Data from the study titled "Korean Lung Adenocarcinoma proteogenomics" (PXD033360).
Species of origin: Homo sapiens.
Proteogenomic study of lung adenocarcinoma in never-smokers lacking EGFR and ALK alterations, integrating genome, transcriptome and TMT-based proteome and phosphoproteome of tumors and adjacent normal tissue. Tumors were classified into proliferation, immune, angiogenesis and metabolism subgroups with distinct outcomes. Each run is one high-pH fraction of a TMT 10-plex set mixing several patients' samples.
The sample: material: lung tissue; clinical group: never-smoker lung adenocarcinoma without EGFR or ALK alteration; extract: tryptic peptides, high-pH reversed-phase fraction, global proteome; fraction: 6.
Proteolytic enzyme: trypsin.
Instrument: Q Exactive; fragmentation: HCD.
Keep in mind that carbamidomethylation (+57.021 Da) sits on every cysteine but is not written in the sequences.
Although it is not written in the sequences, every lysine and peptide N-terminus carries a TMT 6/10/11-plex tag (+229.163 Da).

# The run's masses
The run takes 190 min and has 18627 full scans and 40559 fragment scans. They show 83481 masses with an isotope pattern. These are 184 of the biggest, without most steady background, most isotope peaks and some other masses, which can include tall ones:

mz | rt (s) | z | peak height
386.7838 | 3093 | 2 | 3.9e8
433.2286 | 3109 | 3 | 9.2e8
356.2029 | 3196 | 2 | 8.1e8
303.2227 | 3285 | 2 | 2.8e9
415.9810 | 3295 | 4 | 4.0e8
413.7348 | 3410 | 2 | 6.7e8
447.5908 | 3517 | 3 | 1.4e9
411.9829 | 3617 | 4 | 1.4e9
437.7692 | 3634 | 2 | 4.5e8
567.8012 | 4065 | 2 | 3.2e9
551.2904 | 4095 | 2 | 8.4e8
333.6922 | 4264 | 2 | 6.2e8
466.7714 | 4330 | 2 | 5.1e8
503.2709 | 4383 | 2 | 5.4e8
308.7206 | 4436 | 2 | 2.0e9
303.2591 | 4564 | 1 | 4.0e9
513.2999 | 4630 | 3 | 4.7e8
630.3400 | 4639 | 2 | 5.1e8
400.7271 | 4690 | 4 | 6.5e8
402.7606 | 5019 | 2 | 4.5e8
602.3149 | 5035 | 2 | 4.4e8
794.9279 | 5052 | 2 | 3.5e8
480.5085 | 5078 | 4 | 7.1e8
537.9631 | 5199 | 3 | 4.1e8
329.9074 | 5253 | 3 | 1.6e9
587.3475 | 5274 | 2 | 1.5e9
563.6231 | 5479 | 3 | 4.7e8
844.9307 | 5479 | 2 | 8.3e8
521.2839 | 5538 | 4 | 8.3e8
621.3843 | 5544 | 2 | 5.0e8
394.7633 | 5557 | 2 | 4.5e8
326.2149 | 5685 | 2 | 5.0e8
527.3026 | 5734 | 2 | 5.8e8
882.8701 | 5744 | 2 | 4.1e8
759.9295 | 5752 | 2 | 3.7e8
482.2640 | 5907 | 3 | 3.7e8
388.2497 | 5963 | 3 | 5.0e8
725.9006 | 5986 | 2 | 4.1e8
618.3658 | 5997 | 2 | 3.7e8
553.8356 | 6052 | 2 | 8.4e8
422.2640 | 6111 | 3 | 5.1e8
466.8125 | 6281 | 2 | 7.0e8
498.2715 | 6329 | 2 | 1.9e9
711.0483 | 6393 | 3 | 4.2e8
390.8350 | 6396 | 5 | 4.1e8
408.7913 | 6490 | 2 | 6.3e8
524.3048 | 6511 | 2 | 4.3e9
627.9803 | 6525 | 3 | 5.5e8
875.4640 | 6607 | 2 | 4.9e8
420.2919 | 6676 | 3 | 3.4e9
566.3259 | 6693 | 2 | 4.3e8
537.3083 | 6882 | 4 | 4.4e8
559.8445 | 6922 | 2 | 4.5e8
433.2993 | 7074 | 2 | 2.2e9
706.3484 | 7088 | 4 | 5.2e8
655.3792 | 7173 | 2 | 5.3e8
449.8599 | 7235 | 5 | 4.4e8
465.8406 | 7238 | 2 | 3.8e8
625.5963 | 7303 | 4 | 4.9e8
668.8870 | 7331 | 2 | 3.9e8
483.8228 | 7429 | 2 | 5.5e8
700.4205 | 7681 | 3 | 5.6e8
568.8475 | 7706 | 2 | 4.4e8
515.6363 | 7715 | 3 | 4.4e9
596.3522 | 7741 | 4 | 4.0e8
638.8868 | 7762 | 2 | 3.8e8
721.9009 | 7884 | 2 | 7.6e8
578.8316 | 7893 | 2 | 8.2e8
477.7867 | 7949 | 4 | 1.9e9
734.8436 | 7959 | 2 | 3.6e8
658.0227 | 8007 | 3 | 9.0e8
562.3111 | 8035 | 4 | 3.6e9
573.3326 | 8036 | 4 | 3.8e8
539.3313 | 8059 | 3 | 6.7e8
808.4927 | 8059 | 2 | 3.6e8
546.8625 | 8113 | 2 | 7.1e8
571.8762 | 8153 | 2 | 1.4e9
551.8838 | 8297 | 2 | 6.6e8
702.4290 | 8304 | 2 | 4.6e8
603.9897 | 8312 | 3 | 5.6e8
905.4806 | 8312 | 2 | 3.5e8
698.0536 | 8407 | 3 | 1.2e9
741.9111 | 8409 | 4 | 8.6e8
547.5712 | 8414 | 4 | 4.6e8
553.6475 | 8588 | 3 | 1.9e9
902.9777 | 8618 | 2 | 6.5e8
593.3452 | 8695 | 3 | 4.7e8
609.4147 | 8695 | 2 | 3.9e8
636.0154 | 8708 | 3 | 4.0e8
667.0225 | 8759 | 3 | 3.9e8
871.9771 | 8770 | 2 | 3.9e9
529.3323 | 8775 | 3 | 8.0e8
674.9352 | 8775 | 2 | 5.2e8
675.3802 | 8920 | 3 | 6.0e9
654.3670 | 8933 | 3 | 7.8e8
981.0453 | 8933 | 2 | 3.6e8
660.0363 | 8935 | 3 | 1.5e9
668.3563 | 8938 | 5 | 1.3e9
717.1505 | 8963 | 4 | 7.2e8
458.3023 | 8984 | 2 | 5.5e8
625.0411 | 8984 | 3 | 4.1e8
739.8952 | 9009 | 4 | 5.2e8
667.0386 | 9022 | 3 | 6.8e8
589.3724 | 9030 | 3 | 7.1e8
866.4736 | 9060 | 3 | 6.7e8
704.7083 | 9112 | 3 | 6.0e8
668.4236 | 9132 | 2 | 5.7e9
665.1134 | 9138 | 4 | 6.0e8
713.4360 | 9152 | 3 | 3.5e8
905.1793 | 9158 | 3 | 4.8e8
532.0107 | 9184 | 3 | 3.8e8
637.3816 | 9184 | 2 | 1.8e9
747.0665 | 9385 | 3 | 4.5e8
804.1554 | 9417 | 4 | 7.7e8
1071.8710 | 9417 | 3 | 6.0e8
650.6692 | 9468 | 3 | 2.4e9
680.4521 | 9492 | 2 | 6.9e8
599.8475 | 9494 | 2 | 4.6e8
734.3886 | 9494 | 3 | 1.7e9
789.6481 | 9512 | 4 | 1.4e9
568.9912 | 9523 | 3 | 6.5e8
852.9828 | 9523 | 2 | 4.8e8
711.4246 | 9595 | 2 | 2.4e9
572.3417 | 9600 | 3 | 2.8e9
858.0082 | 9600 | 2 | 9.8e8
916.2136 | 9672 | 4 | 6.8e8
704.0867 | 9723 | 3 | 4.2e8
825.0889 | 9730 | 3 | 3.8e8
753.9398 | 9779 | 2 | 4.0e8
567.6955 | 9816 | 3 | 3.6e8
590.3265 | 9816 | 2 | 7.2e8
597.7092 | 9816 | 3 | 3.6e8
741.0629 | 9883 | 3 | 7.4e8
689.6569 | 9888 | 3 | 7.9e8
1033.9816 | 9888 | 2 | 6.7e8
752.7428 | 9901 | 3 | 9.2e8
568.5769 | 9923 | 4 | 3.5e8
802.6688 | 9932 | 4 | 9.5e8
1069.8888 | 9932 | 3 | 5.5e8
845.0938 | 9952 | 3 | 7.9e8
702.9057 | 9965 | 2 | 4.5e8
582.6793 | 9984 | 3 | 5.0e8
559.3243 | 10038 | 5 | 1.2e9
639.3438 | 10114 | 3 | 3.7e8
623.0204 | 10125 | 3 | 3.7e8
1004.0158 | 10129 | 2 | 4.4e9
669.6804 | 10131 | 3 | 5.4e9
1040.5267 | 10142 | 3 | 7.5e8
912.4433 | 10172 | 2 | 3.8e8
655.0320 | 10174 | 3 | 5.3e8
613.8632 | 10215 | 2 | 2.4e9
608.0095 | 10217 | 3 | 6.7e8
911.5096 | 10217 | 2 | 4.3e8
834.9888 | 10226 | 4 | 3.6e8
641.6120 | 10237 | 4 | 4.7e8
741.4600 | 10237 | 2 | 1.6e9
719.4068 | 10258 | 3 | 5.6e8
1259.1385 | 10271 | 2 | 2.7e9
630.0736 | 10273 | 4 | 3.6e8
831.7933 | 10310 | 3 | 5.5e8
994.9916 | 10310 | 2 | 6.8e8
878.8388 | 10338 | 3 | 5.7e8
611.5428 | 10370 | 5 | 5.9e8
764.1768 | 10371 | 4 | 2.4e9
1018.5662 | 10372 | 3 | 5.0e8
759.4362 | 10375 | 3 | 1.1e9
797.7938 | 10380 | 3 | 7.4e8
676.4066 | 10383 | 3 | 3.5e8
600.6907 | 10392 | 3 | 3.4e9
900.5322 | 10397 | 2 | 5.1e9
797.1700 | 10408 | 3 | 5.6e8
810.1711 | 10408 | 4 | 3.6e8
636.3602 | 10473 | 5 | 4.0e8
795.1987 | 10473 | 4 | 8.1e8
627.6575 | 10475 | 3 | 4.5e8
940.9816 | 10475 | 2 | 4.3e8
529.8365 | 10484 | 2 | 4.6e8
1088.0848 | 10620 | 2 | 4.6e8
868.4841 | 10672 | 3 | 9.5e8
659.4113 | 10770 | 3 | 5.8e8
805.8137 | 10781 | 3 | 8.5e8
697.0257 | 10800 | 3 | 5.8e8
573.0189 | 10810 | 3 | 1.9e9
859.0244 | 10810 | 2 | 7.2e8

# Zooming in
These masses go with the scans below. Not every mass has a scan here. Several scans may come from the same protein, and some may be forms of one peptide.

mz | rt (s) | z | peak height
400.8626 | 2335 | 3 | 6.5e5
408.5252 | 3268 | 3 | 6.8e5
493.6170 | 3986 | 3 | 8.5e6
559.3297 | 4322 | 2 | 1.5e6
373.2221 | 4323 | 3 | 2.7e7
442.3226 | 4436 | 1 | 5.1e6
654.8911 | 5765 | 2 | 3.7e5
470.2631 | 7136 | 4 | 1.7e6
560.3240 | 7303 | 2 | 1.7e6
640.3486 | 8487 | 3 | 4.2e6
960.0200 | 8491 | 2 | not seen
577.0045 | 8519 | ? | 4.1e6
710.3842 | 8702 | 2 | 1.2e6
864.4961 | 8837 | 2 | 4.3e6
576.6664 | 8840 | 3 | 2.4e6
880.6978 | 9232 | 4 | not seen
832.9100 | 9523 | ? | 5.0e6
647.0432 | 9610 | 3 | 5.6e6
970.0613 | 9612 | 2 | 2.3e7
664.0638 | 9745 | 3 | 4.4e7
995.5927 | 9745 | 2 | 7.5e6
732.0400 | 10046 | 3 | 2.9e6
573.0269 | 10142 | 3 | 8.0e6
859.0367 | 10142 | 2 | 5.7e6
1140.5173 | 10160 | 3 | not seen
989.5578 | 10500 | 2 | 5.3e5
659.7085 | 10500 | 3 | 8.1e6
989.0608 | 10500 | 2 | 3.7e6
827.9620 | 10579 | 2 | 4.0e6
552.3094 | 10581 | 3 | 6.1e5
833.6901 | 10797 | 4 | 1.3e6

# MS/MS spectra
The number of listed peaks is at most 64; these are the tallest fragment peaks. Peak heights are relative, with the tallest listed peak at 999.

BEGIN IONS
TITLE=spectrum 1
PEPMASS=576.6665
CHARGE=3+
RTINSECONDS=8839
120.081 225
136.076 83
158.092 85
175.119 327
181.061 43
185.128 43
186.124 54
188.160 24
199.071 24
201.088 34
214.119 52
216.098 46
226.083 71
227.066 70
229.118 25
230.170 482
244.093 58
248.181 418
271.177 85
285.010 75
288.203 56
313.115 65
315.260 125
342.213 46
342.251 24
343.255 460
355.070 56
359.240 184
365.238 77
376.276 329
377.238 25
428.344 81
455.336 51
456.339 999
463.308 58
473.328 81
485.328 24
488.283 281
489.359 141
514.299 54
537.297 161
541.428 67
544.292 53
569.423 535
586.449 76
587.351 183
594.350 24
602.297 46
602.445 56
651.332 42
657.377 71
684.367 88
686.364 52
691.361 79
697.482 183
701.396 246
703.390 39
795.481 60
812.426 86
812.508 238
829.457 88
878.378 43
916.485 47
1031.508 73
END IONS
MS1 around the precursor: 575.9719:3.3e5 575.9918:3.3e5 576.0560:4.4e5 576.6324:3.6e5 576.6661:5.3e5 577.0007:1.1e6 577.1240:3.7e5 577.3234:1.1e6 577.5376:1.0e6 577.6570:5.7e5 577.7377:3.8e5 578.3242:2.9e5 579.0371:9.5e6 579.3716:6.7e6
Peak labels: 158.092: y1-NH3+ | 175.119: y1+ | 185.128: int(AL) | 186.124: int(NV-CO) | 201.088: int(EA) | 214.119: int(NV) | 216.098: int(SQ) | 229.118: int(VE) | 230.170: whole tag | 244.093: int(QD) | 271.177: y2-NH3+ | 288.203: y2+ | 315.260: a1+ | 342.213: y3-NH3+ | 343.255: b1+ | 359.240: y3+ | 428.344: a2+ | 456.339: b2+ | 488.283: y4+ | 541.428: a3+ | 569.423: b3+ | 587.351: y5+ | 684.367: y6-NH3+ | 697.482: b4+ | 701.396: y6+ | 795.481: b5-NH3+ | 812.426: y7-NH3+ | 812.508: b5+ | 829.457: y7+ | 916.485: y8+ | 1031.508: y9+
Match: LLLQDSQNVEALR
How sure: 99%

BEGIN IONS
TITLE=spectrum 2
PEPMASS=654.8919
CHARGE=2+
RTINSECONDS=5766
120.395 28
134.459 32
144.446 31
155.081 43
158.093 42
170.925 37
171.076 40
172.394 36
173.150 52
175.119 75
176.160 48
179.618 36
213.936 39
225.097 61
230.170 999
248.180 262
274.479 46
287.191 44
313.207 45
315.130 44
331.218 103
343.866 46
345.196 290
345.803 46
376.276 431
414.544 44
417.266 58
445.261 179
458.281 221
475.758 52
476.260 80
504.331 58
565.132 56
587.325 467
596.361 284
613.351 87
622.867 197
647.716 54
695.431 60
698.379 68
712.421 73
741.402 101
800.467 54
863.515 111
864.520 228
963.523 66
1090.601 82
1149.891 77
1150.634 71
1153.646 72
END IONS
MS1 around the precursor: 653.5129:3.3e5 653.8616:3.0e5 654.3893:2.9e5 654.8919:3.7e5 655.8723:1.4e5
Peak labels: 230.170: whole tag | 331.218: b1+ | 376.276: y1+ | 417.266: a2+ | 445.261: b2+ | 596.361: y3+ | 613.351: b4+ | 695.431: y4+ | 712.421: b5+ | 863.515: y6+ | 864.520: y6+ 13C
Match: TNPAVGYK via the M+1 peak
How sure: 98%

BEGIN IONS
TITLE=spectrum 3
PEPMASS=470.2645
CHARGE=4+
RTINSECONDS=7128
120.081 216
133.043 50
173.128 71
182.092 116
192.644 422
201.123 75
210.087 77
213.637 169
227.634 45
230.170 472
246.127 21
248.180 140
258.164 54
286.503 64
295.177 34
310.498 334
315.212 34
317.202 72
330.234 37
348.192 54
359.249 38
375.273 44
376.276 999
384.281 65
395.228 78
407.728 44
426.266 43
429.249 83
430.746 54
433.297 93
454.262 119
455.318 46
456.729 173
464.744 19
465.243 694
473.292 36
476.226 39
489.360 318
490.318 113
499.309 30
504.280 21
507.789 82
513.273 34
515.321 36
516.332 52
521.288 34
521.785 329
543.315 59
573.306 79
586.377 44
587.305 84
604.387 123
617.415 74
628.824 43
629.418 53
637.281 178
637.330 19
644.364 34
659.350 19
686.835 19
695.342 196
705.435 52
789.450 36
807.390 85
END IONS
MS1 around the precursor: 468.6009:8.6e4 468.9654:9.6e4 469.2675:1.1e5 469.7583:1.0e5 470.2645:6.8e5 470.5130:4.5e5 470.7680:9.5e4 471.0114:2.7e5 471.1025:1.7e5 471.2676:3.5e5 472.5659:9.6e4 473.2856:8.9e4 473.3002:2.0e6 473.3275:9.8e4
Peak labels: 120.081: Imm-F | 227.634: b2++ | 230.170: whole tag | 310.498: b6+++ | 317.202: b1+ | 348.192: b7+++ | 359.249: y1-NH3+ | 376.276: y1+ | 407.728: b5++ | 426.266: a2+ | 454.262: b2+ | 456.729: b6-NH3++ | 465.243: b6++ | 476.226: int(FGRD) | 489.360: y2+ | 513.273: b7-NH3++ | 521.288: y11+++ | 521.785: b7++ | 586.377: y3-H2O+ | 587.305: b8++ | 604.387: y3+ | 628.824: b9-H2O++ | 686.835: b10-NH3++ | 695.342: b10++ | 705.435: y4+
Match: SHFGRDLMTDLK
How sure: 99%

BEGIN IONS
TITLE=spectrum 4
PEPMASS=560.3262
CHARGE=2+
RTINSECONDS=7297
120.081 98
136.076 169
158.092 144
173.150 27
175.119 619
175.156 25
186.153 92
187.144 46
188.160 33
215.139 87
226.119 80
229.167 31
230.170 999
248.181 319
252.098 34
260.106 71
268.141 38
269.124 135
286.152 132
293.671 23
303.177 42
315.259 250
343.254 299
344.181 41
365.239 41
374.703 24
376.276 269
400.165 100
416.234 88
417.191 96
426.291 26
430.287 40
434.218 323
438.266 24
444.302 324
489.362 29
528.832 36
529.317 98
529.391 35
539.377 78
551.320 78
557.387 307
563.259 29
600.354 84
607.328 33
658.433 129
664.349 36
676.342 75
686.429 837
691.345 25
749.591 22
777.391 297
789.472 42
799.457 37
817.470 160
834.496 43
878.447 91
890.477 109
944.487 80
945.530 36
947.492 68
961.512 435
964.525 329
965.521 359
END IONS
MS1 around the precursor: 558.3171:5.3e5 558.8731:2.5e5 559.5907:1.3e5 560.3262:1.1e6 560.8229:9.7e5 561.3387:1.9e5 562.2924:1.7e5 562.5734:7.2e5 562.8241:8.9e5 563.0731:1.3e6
Peak labels: 158.092: y1-NH3+ | 175.119: y1+ | 187.144: int(TL-CO) | 215.139: int(TL) | 230.170: whole tag | 260.106: int(MQ) | 286.152: y2-NH3+ | 303.177: y2+ | 315.259: a1+ | 343.254: b1+ | 344.181: int(TLE) | 417.191: y3-NH3+ | 426.291: b2-H2O+ | 434.218: y3+ | 444.302: b2+ | 529.391: a3+ | 539.377: b3-H2O+ | 551.320: precursor-H2O++ | 557.387: b3+ | 563.259: y4+ | 658.433: a4+ | 676.342: y5+ | 686.429: b4+ | 777.391: y6+ | 789.472: a5+ | 799.457: b5-H2O+ | 817.470: b5+ | 945.530: b6+
Match: LTLEMQR
How sure: 90%

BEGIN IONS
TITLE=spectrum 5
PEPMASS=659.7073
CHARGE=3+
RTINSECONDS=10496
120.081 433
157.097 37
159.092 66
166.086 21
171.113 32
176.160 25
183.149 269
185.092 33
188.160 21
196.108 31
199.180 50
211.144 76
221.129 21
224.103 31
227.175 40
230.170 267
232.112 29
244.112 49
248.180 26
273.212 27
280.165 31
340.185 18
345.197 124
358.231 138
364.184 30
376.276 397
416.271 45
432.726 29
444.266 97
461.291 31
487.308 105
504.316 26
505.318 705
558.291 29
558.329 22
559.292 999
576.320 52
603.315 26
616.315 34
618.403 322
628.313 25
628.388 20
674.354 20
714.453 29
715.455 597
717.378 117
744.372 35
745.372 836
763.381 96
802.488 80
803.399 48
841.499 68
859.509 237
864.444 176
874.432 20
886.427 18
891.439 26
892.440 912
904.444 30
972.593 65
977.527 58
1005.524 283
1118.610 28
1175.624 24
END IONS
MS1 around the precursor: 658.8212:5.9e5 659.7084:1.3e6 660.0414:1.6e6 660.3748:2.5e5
Peak labels: 120.081: Imm-F | 157.097: int(SP-CO) | 159.092: Imm-W | 171.113: int(LG) | 183.149: int(PI-CO) | 185.092: int(SP) | 199.180: int(LL-CO) | 211.144: int(PI) | 227.175: int(LL) | 230.170: whole tag | 340.185: int(PIE) | 345.197: b1+ | 358.231: y4++ | 376.276: y1+ | 416.271: a2+ | 444.266: b2+ | 487.308: y2-H2O+ | 505.318: y2+ | 559.292: b3+ | 618.403: y3+ | 715.455: y4+ | 717.378: a4+ | 745.372: b4+ | 802.488: y5+ | 841.499: y6-H2O+ | 859.509: y6+ | 864.444: a5+ | 874.432: b5-H2O+ | 892.440: b5+ | 972.593: y7+ | 977.527: a6+ | 1005.524: b6+ | 1118.610: b7+ | 1175.624: b8+
Match: DVDWFLLGSPIEK
How sure: 99%

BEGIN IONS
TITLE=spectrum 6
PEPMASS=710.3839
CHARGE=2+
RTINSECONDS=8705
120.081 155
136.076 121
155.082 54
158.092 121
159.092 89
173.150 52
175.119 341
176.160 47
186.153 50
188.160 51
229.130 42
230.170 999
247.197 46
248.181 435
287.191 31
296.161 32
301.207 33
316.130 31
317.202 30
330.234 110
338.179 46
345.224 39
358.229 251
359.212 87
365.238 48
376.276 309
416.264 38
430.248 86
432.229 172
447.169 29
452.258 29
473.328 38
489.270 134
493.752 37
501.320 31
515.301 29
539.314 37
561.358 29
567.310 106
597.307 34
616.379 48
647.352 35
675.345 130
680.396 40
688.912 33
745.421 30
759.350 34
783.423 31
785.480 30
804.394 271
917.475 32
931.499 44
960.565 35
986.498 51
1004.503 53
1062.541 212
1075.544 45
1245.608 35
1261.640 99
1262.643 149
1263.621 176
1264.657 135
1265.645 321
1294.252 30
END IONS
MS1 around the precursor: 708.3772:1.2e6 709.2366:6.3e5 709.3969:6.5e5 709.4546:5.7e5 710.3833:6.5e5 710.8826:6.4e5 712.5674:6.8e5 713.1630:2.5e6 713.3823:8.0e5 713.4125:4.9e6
Peak labels: 158.092: y1-NH3+ | 159.092: Imm-W | 175.119: y1+ | 229.130: y2-NH3+ | 230.170: whole tag | 330.234: a1+ | 345.224: y3+ | 358.229: b1+ | 416.264: y4+ | 447.169: int(MWE) | 489.270: b2+ | 616.379: y6+ | 647.352: a3+ | 675.345: b3+ | 745.421: y7+ | 804.394: b4+ | 917.475: b5+ | 931.499: y8+ | 986.498: b6-H2O+ | 1004.503: b6+ | 1062.541: y9+ | 1075.544: b7+
Match: QMWELSAVAR
How sure: 99%

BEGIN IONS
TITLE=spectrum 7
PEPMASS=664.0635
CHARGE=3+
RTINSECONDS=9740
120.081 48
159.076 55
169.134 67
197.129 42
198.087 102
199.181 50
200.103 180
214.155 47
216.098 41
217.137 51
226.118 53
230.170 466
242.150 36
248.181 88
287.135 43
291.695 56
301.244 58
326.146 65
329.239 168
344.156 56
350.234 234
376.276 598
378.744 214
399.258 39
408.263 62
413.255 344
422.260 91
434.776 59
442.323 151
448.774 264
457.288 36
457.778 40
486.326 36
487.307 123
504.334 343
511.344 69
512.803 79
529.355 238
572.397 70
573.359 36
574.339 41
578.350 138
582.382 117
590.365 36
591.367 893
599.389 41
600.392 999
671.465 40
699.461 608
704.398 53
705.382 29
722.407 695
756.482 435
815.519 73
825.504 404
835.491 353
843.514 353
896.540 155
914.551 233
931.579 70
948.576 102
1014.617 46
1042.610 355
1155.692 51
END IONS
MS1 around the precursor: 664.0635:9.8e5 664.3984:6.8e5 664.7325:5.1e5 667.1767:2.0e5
Peak labels: 159.076: int(SA) | 198.087: int(SQ-H2O) | 200.103: int(AQ) | 214.155: int(QL-CO) | 216.098: int(SQ) | 230.170: whole tag | 242.150: int(QL) | 287.135: int(SAQ) | 301.244: a1+ | 329.239: b1+ | 344.156: int(GSAQ) | 376.276: y1+ | 442.323: b2+ | 486.326: y2-H2O+ | 487.307: y2-NH3+ | 504.334: y2+ | 511.344: b3-H2O+ | 529.355: b3+ | 572.397: a4+ | 573.359: y3-H2O+ | 574.339: y8++ | 582.382: b4-H2O+ | 591.367: y3+ | 600.392: b4+ | 671.465: a5+ | 699.461: b5+ | 704.398: y4-H2O+ | 705.382: y4-NH3+ | 722.407: y4+ | 756.482: b6+ | 815.519: a7+ | 825.504: b7-H2O+ | 835.491: y5+ | 843.514: b7+ | 896.540: b8-H2O+ | 914.551: b8+ | 948.576: y6+ | 1014.617: a9+ | 1042.610: b9+ | 1155.692: b10+
Match: VLSAVGSAQLLMSQK
How sure: 99%

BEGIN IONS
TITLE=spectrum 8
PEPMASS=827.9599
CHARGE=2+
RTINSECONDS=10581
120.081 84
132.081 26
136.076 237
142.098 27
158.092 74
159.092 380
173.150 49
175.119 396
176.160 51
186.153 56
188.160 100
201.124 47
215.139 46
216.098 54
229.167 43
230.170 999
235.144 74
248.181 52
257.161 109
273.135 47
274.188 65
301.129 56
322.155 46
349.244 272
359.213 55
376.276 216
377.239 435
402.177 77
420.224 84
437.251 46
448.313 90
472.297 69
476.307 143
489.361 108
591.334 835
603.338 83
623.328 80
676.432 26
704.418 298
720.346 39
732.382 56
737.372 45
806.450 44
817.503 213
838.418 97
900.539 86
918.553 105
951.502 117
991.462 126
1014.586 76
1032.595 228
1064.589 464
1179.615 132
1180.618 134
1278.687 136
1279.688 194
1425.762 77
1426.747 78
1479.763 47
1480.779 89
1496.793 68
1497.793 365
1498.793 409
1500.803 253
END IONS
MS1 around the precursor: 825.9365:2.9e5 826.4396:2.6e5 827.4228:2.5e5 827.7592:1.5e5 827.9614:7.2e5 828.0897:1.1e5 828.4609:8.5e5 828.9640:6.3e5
Peak labels: 120.081: Imm-F | 136.076: Imm-Y | 158.092: y1-NH3+ | 159.092: Imm-W | 175.119: y1+ | 215.139: int(LT) | 216.098: int(TN) | 230.170: whole tag | 257.161: y2-NH3+ | 273.135: int(NW-CO) | 274.188: y2+ | 301.129: int(NW) | 349.244: a1+ | 377.239: b1+ | 402.177: int(TNW) | 420.224: y3-NH3+ | 437.251: y3+ | 448.313: a2+ | 476.307: b2+ | 591.334: b3+ | 623.328: y4+ | 704.418: b4+ | 720.346: y5-NH3+ | 737.372: y5+ | 817.503: b5+ | 838.418: y6+ | 900.539: b6-H2O+ | 918.553: b6+ | 951.502: y7+ | 1014.586: b7-H2O+ | 1032.595: b7+ | 1064.589: y8+ | 1179.615: y9+ | 1180.618: y9+ 13C | 1278.687: y10+ | 1279.688: y10+ 13C
Match: FVDILTNWYVR
How sure: 99%

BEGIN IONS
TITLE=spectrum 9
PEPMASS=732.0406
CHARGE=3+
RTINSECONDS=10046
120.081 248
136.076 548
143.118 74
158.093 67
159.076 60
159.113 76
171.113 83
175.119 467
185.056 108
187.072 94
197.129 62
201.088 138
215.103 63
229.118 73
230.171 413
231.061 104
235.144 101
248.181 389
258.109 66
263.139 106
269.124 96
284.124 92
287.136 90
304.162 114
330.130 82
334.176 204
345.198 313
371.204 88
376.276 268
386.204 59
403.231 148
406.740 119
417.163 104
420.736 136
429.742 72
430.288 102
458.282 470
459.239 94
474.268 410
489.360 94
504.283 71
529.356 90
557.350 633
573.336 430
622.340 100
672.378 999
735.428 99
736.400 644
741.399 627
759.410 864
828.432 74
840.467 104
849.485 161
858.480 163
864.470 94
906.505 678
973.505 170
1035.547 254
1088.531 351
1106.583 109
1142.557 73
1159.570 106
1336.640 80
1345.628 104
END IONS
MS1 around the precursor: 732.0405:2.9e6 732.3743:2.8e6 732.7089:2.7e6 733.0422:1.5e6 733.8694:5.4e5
Peak labels: 136.076: Imm-Y | 143.118: int(GL-CO) | 158.093: y1-NH3+ | 159.076: int(DA-CO) | 171.113: int(GL) | 175.119: y1+ | 187.072: int(DA) | 201.088: int(AE) | 215.103: int(VD) | 229.118: int(VE) | 230.171: whole tag | 231.061: int(DD) | 235.144: int(YV-CO) | 258.109: int(AEG) | 263.139: int(YV) | 287.136: y2-NH3+ | 304.162: y2+ | 330.130: int(VDD) | 334.176: int(GLY) | 345.198: b1+ | 386.204: y3-NH3+ | 403.231: y3+ | 417.163: int(DSVD) | 430.288: a2+ | 458.282: b2+ | 474.268: y4+ | 529.356: a3+ | 557.350: b3+ | 573.336: y5+ | 672.378: b4+ | 736.400: y6+ | 741.399: b5-H2O+ | 759.410: b5+ | 840.467: b6-H2O+ | 849.485: y7+ | 858.480: b6+ | 906.505: y8+ | 973.505: b7+ | 1035.547: y9+ | 1088.531: b8+ | 1106.583: y10+ | 1159.570: b9+ | 1336.640: y12+ | 1345.628: b11+
Match: DLVDSVDDAEGLYVAVER
How sure: 99%

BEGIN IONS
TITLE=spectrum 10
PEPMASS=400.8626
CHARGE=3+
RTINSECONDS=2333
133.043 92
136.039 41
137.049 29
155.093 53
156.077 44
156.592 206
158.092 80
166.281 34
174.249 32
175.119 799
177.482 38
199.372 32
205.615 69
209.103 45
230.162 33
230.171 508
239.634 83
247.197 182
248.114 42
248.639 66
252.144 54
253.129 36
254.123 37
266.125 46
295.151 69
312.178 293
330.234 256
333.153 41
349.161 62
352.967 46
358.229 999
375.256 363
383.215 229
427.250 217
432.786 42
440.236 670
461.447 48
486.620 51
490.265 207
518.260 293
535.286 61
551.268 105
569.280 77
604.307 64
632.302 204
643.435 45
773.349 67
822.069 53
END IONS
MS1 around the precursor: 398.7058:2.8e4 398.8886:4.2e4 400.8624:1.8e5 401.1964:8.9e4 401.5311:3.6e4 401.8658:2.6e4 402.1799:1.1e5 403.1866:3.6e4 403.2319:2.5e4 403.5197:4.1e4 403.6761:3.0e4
Peak labels: 133.043: Imm-C(cam) | 156.592: y2++ | 158.092: y1-NH3+ | 175.119: y1+ | 209.103: int(AH) | 230.171: whole tag | 266.125: int(GAH) | 295.151: y2-NH3+ | 312.178: y2+ | 330.234: a1+ | 358.229: b1+ | 383.215: y3+ | 440.236: y4+ | 490.265: a2+ | 518.260: b2+ | 551.268: y5-H2O+ | 569.280: y5+ | 604.307: a3+ | 632.302: b3+
Match: QCNEGAHR
How sure: 99%

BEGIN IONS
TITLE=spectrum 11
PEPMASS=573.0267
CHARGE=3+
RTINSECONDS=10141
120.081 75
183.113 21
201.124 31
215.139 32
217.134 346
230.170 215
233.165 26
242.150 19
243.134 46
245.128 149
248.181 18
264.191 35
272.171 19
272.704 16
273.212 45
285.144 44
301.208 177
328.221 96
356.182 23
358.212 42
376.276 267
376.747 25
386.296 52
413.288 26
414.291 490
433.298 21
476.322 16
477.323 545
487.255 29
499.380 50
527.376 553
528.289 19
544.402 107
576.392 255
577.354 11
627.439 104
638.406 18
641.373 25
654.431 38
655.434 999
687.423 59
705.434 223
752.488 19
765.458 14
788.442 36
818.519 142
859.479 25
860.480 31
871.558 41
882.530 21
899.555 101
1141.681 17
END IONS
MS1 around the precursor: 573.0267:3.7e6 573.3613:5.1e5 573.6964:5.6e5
Peak labels: 120.081: Imm-F | 183.113: int(VT-H2O) | 201.124: int(VT) | 215.139: int(LE-CO) | 217.134: int(PF-CO) | 230.170: whole tag | 242.150: int(LQ) | 243.134: int(LE) | 245.128: int(PF) | 273.212: a1+ | 301.208: b1+ | 358.212: int(PFL) | 376.276: y1+ | 386.296: a2+ | 414.291: b2+ | 477.323: y2+ | 487.255: int(PFLE) | 499.380: a3+ | 527.376: b3+ | 576.392: y3+ | 627.439: a4+ | 638.406: b4-NH3+ | 655.434: b4+ | 687.423: y4-H2O+ | 705.434: y4+ | 752.488: b5+ | 818.519: y5+ | 871.558: a6+ | 882.530: b6-NH3+ | 899.555: b6+ | 1141.681: b8+
Match: ALLQPFLEVTK
How sure: 99%

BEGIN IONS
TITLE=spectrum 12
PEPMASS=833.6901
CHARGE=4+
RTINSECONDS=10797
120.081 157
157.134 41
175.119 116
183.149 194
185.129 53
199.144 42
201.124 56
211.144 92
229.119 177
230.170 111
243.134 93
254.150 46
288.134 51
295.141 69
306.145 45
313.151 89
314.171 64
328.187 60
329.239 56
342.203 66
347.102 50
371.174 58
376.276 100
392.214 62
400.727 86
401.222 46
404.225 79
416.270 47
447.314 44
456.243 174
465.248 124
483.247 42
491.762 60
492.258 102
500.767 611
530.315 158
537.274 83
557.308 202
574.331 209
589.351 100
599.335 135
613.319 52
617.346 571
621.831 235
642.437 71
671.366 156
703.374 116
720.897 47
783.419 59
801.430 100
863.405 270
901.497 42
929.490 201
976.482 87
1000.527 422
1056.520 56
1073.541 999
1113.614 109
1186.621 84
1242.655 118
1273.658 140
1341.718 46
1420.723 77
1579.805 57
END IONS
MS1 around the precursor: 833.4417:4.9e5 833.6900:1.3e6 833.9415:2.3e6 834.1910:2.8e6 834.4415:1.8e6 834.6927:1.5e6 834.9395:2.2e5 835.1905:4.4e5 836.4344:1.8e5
Peak labels: 120.081: Imm-F | 157.134: int(AI-CO) | 175.119: y1+ | 183.149: int(LP-CO) | 185.129: int(AI) | 199.144: int(VV) | 201.124: int(SL) | 211.144: int(LP) | 229.119: int(EV) | 230.170: whole tag | 243.134: int(IE) | 288.134: int(SAF-H2O) | 295.141: int(PSQ-H2O) | 306.145: int(SAF) | 313.151: int(PSQ) | 314.171: int(AIE) | 328.187: int(EVV) | 329.239: b1+ | 342.203: int(IEV) | 347.102: int(CEG) | 371.174: int(PIC) | 404.225: y3+ | 416.270: b2+ | 530.315: b3+ | 537.274: y9++ | 557.308: y5-NH3+ | 574.331: y5+ | 589.351: a4+ | 599.335: b4-H2O+ | 617.346: b4+ | 703.374: y6+ | 783.419: b6-H2O+ | 801.430: b6+ | 863.405: y7+ | 901.497: a7+ | 929.490: b7+ | 976.482: y8+ | 1000.527: b8+ | 1056.520: y9-NH3+ | 1073.541: y9+ | 1113.614: b9+ | 1186.621: y10+ | 1242.655: b10+ | 1273.658: y11+ | 1341.718: b11+ | 1420.723: y12+
Match: VSNSPSQAIEVVELASAFSLPICEGLTQR
How sure: 99%

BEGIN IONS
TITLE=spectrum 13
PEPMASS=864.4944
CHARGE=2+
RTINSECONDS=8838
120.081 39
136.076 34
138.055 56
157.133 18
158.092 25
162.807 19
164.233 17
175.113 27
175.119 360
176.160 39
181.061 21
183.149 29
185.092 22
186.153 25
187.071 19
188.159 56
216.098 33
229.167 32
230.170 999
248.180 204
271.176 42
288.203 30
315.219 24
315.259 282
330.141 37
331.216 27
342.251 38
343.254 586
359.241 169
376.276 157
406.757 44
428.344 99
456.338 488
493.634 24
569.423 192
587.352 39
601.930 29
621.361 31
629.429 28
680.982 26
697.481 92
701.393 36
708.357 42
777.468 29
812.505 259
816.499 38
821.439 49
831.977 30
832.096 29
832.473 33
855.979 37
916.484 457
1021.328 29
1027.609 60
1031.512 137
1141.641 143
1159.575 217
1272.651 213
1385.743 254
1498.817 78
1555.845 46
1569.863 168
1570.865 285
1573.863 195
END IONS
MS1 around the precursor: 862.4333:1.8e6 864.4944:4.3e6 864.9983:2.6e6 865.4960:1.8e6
The same neutral mass as scan 1, at another charge and at about the same time. Recurring here: that scan's b5+, y1+, y2+, y3+, y5+, y6+, y8+ and y9+.
Peak labels: 158.092: y1-NH3+ | 175.119: y1+ | 216.098: int(SQ) | 230.170: whole tag | 271.176: y2-NH3+ | 288.203: y2+ | 315.259: a1+ | 330.141: int(SQN) | 343.254: b1+ | 359.241: y3+ | 428.344: a2+ | 456.338: b2+ | 569.423: b3+ | 587.352: y5+ | 697.481: b4+ | 701.393: y6+ | 812.505: b5+ | 855.979: precursor-NH3++ | 916.484: y8+ | 1031.512: y9+ | 1141.641: b8+ | 1159.575: y10+ | 1272.651: y11+ | 1385.743: y12+
Match: LLLQDSQNVEALR
How sure: 99%

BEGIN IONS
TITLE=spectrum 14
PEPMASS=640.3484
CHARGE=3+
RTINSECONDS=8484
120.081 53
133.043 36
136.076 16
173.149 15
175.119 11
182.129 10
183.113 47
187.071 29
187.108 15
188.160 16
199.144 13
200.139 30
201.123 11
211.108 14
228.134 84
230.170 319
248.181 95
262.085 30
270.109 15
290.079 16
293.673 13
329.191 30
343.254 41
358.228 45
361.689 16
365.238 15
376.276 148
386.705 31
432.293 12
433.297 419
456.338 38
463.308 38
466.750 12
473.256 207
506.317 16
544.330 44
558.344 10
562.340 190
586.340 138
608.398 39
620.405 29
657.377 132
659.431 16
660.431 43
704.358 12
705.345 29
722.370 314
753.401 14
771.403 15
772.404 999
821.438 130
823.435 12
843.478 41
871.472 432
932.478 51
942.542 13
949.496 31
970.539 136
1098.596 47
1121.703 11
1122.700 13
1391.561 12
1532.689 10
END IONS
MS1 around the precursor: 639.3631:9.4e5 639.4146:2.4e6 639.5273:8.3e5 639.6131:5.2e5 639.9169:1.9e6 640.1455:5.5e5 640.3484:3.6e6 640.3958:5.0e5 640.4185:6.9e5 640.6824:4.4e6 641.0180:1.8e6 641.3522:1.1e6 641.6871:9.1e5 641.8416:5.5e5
Peak labels: 133.043: Imm-C(cam) | 187.071: int(AD) | 199.144: int(VV) | 200.139: int(VQ-CO) | 228.134: int(VQ) | 230.170: whole tag | 262.085: int(CE-CO) | 290.079: int(CE) | 358.228: b1+ | 361.689: y4++ | 376.276: y1+ | 433.297: y2+ | 473.256: b2+ | 544.330: y3-H2O+ | 558.344: a3+ | 562.340: y3+ | 586.340: b3+ | 657.377: b4+ | 704.358: y4-H2O+ | 705.345: y4-NH3+ | 722.370: y4+ | 772.404: b5+ | 821.438: y5+ | 843.478: a6+ | 871.472: b6+ | 932.478: y6-NH3+ | 942.542: a7+ | 949.496: y6+ | 970.539: b7+ | 1098.596: b8+
Match: QDLADVVQVCEGK
How sure: 99%

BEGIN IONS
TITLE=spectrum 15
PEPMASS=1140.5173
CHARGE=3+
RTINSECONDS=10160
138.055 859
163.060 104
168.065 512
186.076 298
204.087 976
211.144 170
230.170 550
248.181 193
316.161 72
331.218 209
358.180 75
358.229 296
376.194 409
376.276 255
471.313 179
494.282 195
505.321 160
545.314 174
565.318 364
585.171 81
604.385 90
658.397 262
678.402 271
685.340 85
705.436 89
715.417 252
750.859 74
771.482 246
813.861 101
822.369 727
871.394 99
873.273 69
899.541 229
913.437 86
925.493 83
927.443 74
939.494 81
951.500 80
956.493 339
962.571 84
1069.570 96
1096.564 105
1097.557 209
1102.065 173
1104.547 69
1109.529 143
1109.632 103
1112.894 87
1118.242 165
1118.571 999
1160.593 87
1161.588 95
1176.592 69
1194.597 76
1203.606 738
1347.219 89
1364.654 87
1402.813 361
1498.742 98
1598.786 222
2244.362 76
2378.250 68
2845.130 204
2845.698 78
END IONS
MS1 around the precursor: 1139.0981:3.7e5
Peak labels: 138.055: oxonium HexNAc fragment | 168.065: oxonium HexNAc-2H2O | 186.076: oxonium HexNAc-H2O | 204.087: oxonium HexNAc | 230.170: whole tag | 331.218: b1+ | 358.180: y3-H2O+ | 376.194: y3+ | 494.282: b2+ | 565.318: b3+ | 678.402: b4+ | 956.493: b6+ | 1069.570: b7+ | 1102.065: Y0++ | 1203.606: Y1++
Match: TYAIYDLLDTAMIN[+1216.4229]NSR
How sure: 90%

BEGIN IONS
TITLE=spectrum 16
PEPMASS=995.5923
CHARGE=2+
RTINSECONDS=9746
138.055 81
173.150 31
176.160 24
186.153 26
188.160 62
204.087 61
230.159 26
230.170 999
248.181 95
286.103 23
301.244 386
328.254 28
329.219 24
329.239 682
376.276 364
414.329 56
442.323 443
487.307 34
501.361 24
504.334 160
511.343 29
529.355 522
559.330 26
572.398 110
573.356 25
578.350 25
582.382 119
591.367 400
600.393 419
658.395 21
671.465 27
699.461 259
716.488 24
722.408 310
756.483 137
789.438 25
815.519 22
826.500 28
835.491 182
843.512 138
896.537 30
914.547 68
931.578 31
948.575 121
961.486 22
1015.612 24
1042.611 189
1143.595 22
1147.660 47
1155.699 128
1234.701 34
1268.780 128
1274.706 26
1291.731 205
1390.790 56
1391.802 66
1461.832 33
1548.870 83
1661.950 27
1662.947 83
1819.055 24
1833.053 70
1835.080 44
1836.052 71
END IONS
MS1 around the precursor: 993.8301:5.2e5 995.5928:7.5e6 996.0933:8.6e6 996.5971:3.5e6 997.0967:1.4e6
The same neutral mass as scan 7, at another charge and at about the same time. Shared peaks include scan 7's b9+, b10+, y1+, y2+, y3+, y4+, y5+ and y6+.
Peak labels: 230.170: whole tag | 301.244: a1+ | 329.239: b1+ | 376.276: y1+ | 414.329: a2+ | 442.323: b2+ | 487.307: y2-NH3+ | 501.361: a3+ | 504.334: y2+ | 511.343: b3-H2O+ | 529.355: b3+ | 572.398: a4+ | 573.356: y3-H2O+ | 582.382: b4-H2O+ | 591.367: y3+ | 600.393: b4+ | 671.465: a5+ | 699.461: b5+ | 722.408: y4+ | 756.483: b6+ | 815.519: a7+ | 835.491: y5+ | 843.512: b7+ | 896.537: b8-H2O+ | 914.547: b8+ | 948.575: y6+ | 1042.611: b9+ | 1155.699: b10+ | 1234.701: y9+ | 1268.780: b11+ | 1274.706: y10-NH3+ | 1291.731: y10+ | 1390.790: y11+ | 1391.802: y11+ 13C | 1461.832: y12+ | 1548.870: y13+ | 1661.950: y14+
Match: VLSAVGSAQLLMSQK
How sure: 99%

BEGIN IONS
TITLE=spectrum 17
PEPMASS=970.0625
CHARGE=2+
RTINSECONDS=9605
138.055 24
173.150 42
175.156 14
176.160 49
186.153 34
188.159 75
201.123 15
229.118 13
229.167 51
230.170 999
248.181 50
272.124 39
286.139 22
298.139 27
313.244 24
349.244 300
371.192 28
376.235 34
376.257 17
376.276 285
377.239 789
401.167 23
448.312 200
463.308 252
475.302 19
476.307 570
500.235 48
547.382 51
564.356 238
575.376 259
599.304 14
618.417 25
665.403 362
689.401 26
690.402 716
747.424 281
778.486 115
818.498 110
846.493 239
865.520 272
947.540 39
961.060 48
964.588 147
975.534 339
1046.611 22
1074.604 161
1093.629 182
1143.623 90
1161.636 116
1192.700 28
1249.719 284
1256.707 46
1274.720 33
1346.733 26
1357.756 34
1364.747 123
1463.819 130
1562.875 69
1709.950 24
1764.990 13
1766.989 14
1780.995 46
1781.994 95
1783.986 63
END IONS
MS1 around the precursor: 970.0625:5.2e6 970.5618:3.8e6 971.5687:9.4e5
Peak labels: 201.123: int(SI) | 229.118: int(VE) | 230.170: whole tag | 272.124: int(VDG) | 286.139: int(GVE) | 349.244: a1+ | 371.192: int(VVDG) | 376.276: y1+ | 377.239: b1+ | 401.167: int(DGVE) | 448.312: a2+ | 463.308: y2+ | 476.307: b2+ | 547.382: a3+ | 564.356: y3+ | 575.376: b3+ | 665.403: y4+ | 690.402: b4+ | 747.424: b5+ | 778.486: y5+ | 818.498: a6+ | 846.493: b6+ | 865.520: y6+ | 947.540: a7+ | 961.060: precursor-H2O++ | 964.588: y7+ | 975.534: b7+ | 1046.611: a8+ | 1074.604: b8+ | 1093.629: y8+ | 1143.623: b9-H2O+ | 1161.636: b9+ | 1192.700: y9+ | 1249.719: y10+ | 1256.707: b10-H2O+ | 1274.720: b10+ | 1346.733: y11-H2O+ | 1357.756: b11-H2O+ | 1364.747: y11+ | 1463.819: y12+ | 1562.875: y13+
Match: FVVDGVEVSITTSK
How sure: 99%

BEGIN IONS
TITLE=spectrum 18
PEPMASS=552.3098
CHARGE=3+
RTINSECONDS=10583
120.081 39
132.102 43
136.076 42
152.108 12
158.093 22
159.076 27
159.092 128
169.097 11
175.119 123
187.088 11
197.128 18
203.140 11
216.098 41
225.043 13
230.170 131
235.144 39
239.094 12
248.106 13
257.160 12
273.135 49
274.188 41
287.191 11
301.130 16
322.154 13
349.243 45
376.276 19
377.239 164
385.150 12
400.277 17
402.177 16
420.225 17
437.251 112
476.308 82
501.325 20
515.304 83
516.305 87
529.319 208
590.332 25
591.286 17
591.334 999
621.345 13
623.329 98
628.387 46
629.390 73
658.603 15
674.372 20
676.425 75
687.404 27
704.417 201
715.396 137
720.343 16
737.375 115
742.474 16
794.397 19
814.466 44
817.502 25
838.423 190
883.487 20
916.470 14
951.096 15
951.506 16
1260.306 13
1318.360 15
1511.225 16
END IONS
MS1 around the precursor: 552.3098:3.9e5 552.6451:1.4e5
Same neutral mass as scan 8, in a different charge state and at about the same time. Shared peaks include that scan's b5+, y1+, y2+, y3+, y4+, y5+, y6+ and y7+.
Peak labels: 120.081: Imm-F | 136.076: Imm-Y | 158.093: y1-NH3+ | 159.092: Imm-W | 175.119: y1+ | 216.098: int(TN) | 230.170: whole tag | 257.160: y2-NH3+ | 273.135: int(NW-CO) | 274.188: y2+ | 301.130: int(NW) | 349.243: a1+ | 377.239: b1+ | 402.177: int(TNW) | 420.225: y3-NH3+ | 437.251: y3+ | 476.308: b2+ | 591.334: b3+ | 623.329: y4+ | 676.425: a4+ | 704.417: b4+ | 720.343: y5-NH3+ | 737.375: y5+ | 817.502: b5+ | 838.423: y6+ | 951.506: y7+
Match: FVDILTNWYVR
How sure: 99%

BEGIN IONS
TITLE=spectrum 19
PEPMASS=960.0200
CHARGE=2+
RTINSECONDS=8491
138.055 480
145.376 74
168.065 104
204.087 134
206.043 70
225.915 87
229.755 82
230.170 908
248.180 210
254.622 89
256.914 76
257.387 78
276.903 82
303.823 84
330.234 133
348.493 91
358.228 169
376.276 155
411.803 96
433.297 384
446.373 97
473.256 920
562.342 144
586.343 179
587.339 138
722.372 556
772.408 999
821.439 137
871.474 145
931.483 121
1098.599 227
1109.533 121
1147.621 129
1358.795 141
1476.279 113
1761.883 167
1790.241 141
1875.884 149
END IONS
Same neutral mass as scan 14, in a different charge state and at about the same time. The peaks in common include that scan's b5+, b6+, b8+, y1+, y2+, y3+, y4+ and y5+.
Peak labels: 230.170: whole tag | 330.234: a1+ | 358.228: b1+ | 376.276: y1+ | 433.297: y2+ | 473.256: b2+ | 562.342: y3+ | 586.343: b3+ | 722.372: y4+ | 772.408: b5+ | 821.439: y5+ | 871.474: b6+ | 931.483: y6-H2O+ | 1098.599: b8+
Match: QDLADVVQVCEGK
How sure: 99%

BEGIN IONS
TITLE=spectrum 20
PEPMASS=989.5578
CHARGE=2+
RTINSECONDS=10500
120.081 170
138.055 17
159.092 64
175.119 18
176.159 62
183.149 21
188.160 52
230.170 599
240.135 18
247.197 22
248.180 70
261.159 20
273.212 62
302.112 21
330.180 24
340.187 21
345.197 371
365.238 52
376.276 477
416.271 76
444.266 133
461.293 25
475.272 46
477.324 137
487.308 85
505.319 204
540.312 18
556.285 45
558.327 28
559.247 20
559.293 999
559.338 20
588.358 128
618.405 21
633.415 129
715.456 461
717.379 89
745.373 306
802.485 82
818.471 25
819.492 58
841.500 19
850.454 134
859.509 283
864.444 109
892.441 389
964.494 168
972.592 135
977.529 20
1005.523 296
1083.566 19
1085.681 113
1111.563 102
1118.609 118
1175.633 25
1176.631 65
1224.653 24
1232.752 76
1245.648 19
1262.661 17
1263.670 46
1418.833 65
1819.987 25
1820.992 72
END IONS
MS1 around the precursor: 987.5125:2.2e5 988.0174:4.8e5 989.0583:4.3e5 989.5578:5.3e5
Peak labels: 120.081: Imm-F | 159.092: Imm-W | 230.170: whole tag | 261.159: int(FL) | 302.112: int(DW) | 340.187: int(PIE) | 345.197: b1+ | 376.276: y1+ | 416.271: a2+ | 444.266: b2+ | 487.308: y2-H2O+ | 505.319: y2+ | 559.293: b3+ | 618.405: y3+ | 715.456: y4+ | 717.379: a4+ | 745.373: b4+ | 802.485: y5+ | 841.500: y6-H2O+ | 859.509: y6+ | 864.444: a5+ | 892.441: b5+ | 972.592: y7+ | 977.529: a6+ | 1005.523: b6+ | 1085.681: y8+ | 1118.609: b7+ | 1175.633: b8+ | 1176.631: b8+ 13C | 1232.752: y9+ | 1262.661: b9+ | 1263.670: b9+ 13C | 1418.833: y10+
Match: DVDWFLLGSPIEK via the M+1 peak
How sure: 99%

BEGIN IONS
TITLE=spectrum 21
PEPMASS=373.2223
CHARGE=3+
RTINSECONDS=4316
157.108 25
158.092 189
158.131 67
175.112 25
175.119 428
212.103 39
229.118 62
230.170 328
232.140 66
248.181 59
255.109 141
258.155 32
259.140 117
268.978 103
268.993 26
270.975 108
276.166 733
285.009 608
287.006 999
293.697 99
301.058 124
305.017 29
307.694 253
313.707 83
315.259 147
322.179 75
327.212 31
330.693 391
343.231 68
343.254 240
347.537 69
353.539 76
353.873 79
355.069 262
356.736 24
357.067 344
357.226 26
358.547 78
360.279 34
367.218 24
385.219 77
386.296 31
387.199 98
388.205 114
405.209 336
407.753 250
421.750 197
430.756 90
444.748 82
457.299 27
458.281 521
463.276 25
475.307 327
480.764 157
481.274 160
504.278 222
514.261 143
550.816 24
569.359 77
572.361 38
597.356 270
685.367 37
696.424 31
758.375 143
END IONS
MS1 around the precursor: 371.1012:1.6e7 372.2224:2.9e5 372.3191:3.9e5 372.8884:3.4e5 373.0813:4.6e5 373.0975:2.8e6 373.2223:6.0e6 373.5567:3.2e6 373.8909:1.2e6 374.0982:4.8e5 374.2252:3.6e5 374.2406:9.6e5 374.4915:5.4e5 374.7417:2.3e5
Peak labels: 157.108: y1-H2O+ | 158.092: y1-NH3+ | 175.119: y1+ | 229.118: int(VE) | 230.170: whole tag | 258.155: y2-H2O+ | 259.140: y2-NH3+ | 276.166: y2+ | 307.694: b3++ | 315.259: a1+ | 322.179: y5-NH3++ | 330.693: y5++ | 343.254: b1+ | 357.226: b4++ | 367.218: precursor-H2O+++ | 385.219: int(RVE) | 387.199: y3-H2O+ | 388.205: y6++ | 405.209: y3+ | 421.750: b5++ | 458.281: b2+ | 504.278: y4+ | 597.356: b3-NH3+ | 696.424: b4-NH3+ | 758.375: y6-NH3+
Match: IDRVETR
How sure: 99%

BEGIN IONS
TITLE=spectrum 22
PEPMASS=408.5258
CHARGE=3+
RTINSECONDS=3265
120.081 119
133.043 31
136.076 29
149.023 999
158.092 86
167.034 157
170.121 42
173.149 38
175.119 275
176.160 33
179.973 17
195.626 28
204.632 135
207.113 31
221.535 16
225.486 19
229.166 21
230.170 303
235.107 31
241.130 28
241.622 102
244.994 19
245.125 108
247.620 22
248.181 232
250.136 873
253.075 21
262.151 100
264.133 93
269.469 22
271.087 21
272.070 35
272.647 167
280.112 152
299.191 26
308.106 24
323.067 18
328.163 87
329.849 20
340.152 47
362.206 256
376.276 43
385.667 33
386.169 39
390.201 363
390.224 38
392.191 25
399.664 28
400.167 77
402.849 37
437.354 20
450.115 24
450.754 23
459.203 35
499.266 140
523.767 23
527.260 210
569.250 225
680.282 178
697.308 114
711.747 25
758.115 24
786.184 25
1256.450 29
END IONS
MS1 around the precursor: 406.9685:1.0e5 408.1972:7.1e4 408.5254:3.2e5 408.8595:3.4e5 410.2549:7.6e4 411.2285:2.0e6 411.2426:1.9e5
Peak labels: 120.081: Imm-F | 133.043: Imm-C(cam) | 158.092: y1-NH3+ | 175.119: y1+ | 230.170: whole tag | 245.125: y2-NH3+ | 262.151: y2+ | 264.133: b2++ | 328.163: b3++ | 340.152: y5-H2O++ | 362.206: a1+ | 390.201: b1+ | 392.191: y3-NH3+ | 399.664: b4-NH3++ | 402.849: precursor-NH3+++ | 499.266: a2+ | 527.260: b2+ | 569.250: y4+ | 680.282: y5-NH3+ | 697.308: y5+
Match: CHQCFSR
How sure: 98%

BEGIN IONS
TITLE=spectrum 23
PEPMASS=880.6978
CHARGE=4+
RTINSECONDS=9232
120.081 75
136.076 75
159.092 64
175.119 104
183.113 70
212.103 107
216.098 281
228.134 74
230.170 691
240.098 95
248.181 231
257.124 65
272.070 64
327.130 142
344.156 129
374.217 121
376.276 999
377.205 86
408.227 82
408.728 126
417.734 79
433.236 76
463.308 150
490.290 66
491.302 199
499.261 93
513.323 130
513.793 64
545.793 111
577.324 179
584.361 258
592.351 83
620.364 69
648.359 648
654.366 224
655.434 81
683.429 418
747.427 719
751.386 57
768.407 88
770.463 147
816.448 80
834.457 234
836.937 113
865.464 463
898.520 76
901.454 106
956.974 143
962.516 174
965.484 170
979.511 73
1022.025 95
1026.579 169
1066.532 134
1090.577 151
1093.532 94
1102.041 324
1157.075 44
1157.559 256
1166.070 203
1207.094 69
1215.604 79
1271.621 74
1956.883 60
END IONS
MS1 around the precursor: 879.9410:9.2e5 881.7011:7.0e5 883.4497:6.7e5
Peak labels: 136.076: Imm-Y | 212.103: int(NP) | 216.098: int(SQ) | 228.134: int(QV) | 230.170: whole tag | 257.124: int(QQ) | 344.156: int(SQQ) | 376.276: y1+ | 377.205: b1+ | 433.236: y5++ | 490.290: b2+ | 491.302: y2+ | 513.323: b3-CH4SO+ | 577.324: b3+ | 584.361: b4-CH4SO+ | 620.364: a4+ | 648.359: b4+ | 654.366: y3+ | 683.429: b5-CH4SO+ | 747.427: b5+ | 751.386: y4-NH3+ | 768.407: y4+ | 770.463: b6-CH4SO+ | 816.448: b6-H2O+ | 834.457: b6+ | 836.937: y12++ | 865.464: y5+ | 898.520: b7-CH4SO+ | 901.454: y13++ | 956.974: y14-NH3++ | 962.516: b7+ | 965.484: y14++ | 979.511: y6+ | 1022.025: y15++ | 1026.579: b8-CH4SO+ | 1066.532: y7+ | 1090.577: b8+ | 1093.532: y16-NH3++ | 1102.041: y16++ | 1157.075: y17-H2O++ | 1157.559: y17-NH3++ | 1166.070: y17++ | 1207.094: y18-NH3++ | 1215.604: y18++
Match: M[+15.9949]LSAVSQQVQCIQEALREHSNPNYDK
How sure: 99%

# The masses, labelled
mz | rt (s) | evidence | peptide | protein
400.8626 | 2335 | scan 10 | QCNEGAHR | ARHGEF16
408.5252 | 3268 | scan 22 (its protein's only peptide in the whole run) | CHQCFSR | ZNF740 (rests on one peptide)
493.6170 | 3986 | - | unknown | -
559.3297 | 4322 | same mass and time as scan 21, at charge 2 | IDRVETR | DYNC1H1
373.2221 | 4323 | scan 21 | IDRVETR | DYNC1H1
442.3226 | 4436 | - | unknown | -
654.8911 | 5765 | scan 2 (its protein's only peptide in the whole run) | TNPAVGYK via the M+1 peak | TTC21B (rests on one peptide)
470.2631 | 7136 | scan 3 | SHFGRDLMTDLK | ANXA6
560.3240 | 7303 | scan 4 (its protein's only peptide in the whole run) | LTLEMQR | PRODH (rests on one peptide)
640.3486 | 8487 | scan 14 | QDLADVVQVCEGK | DYNC1H1
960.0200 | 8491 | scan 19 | QDLADVVQVCEGK | DYNC1H1
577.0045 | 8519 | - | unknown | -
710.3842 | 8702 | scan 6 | QMWELSAVAR | ANXA6
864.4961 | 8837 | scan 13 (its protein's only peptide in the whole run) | LLLQDSQNVEALR | TTC21B (rests on one peptide)
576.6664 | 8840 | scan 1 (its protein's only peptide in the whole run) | LLLQDSQNVEALR | TTC21B (rests on one peptide)
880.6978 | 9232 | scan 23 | M[+15.9949]LSAVSQQVQCIQEALREHSNPNYDK | DYNC1H1
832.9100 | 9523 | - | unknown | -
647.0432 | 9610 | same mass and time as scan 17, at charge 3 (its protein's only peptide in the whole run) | FVVDGVEVSITTSK | STK10 (rests on one peptide)
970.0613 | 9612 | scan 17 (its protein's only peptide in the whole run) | FVVDGVEVSITTSK | STK10 (rests on one peptide)
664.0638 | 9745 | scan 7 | VLSAVGSAQLLMSQK | DLGAP4
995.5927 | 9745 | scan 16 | VLSAVGSAQLLMSQK | DLGAP4
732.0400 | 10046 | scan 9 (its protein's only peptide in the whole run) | DLVDSVDDAEGLYVAVER | ATG14 (rests on one peptide)
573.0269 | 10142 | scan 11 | ALLQPFLEVTK | DCXR
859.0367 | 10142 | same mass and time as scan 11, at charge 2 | ALLQPFLEVTK | DCXR
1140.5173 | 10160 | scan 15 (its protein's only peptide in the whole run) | TYAIYDLLDTAMIN[+1216.4229]NSR | PIGT (rests on one peptide)
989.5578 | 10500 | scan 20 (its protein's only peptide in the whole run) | DVDWFLLGSPIEK via the M+1 peak | GKN2 (rests on one peptide)
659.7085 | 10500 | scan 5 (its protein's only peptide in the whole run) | DVDWFLLGSPIEK | GKN2 (rests on one peptide)
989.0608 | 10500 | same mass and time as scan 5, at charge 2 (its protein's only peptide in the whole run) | DVDWFLLGSPIEK | GKN2 (rests on one peptide)
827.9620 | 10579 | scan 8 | FVDILTNWYVR | IARS1
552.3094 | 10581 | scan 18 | FVDILTNWYVR | IARS1
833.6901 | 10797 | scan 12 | VSNSPSQAIEVVELASAFSLPICEGLTQR | PTCD3

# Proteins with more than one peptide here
- Scans 1, 2 and 13: 2 peptides of Tetratricopeptide repeat protein 21B (TTC21B, Q7Z4L5). These scans cover residues 238-250 and 1264-1271 of its 1316 residues.
- Scans 3 and 6: 2 peptides of Annexin A6 (ANXA6, P08133). These scans cover residues 341-350 and 407-418 of its 673 residues.
- Scans 14, 19, 21 and 23: 3 peptides of Cytoplasmic dynein 1 heavy chain 1 (DYNC1H1, Q14204). These scans cover residues 557-563, 1967-1992 and 4429-4441 of its 4646 residues.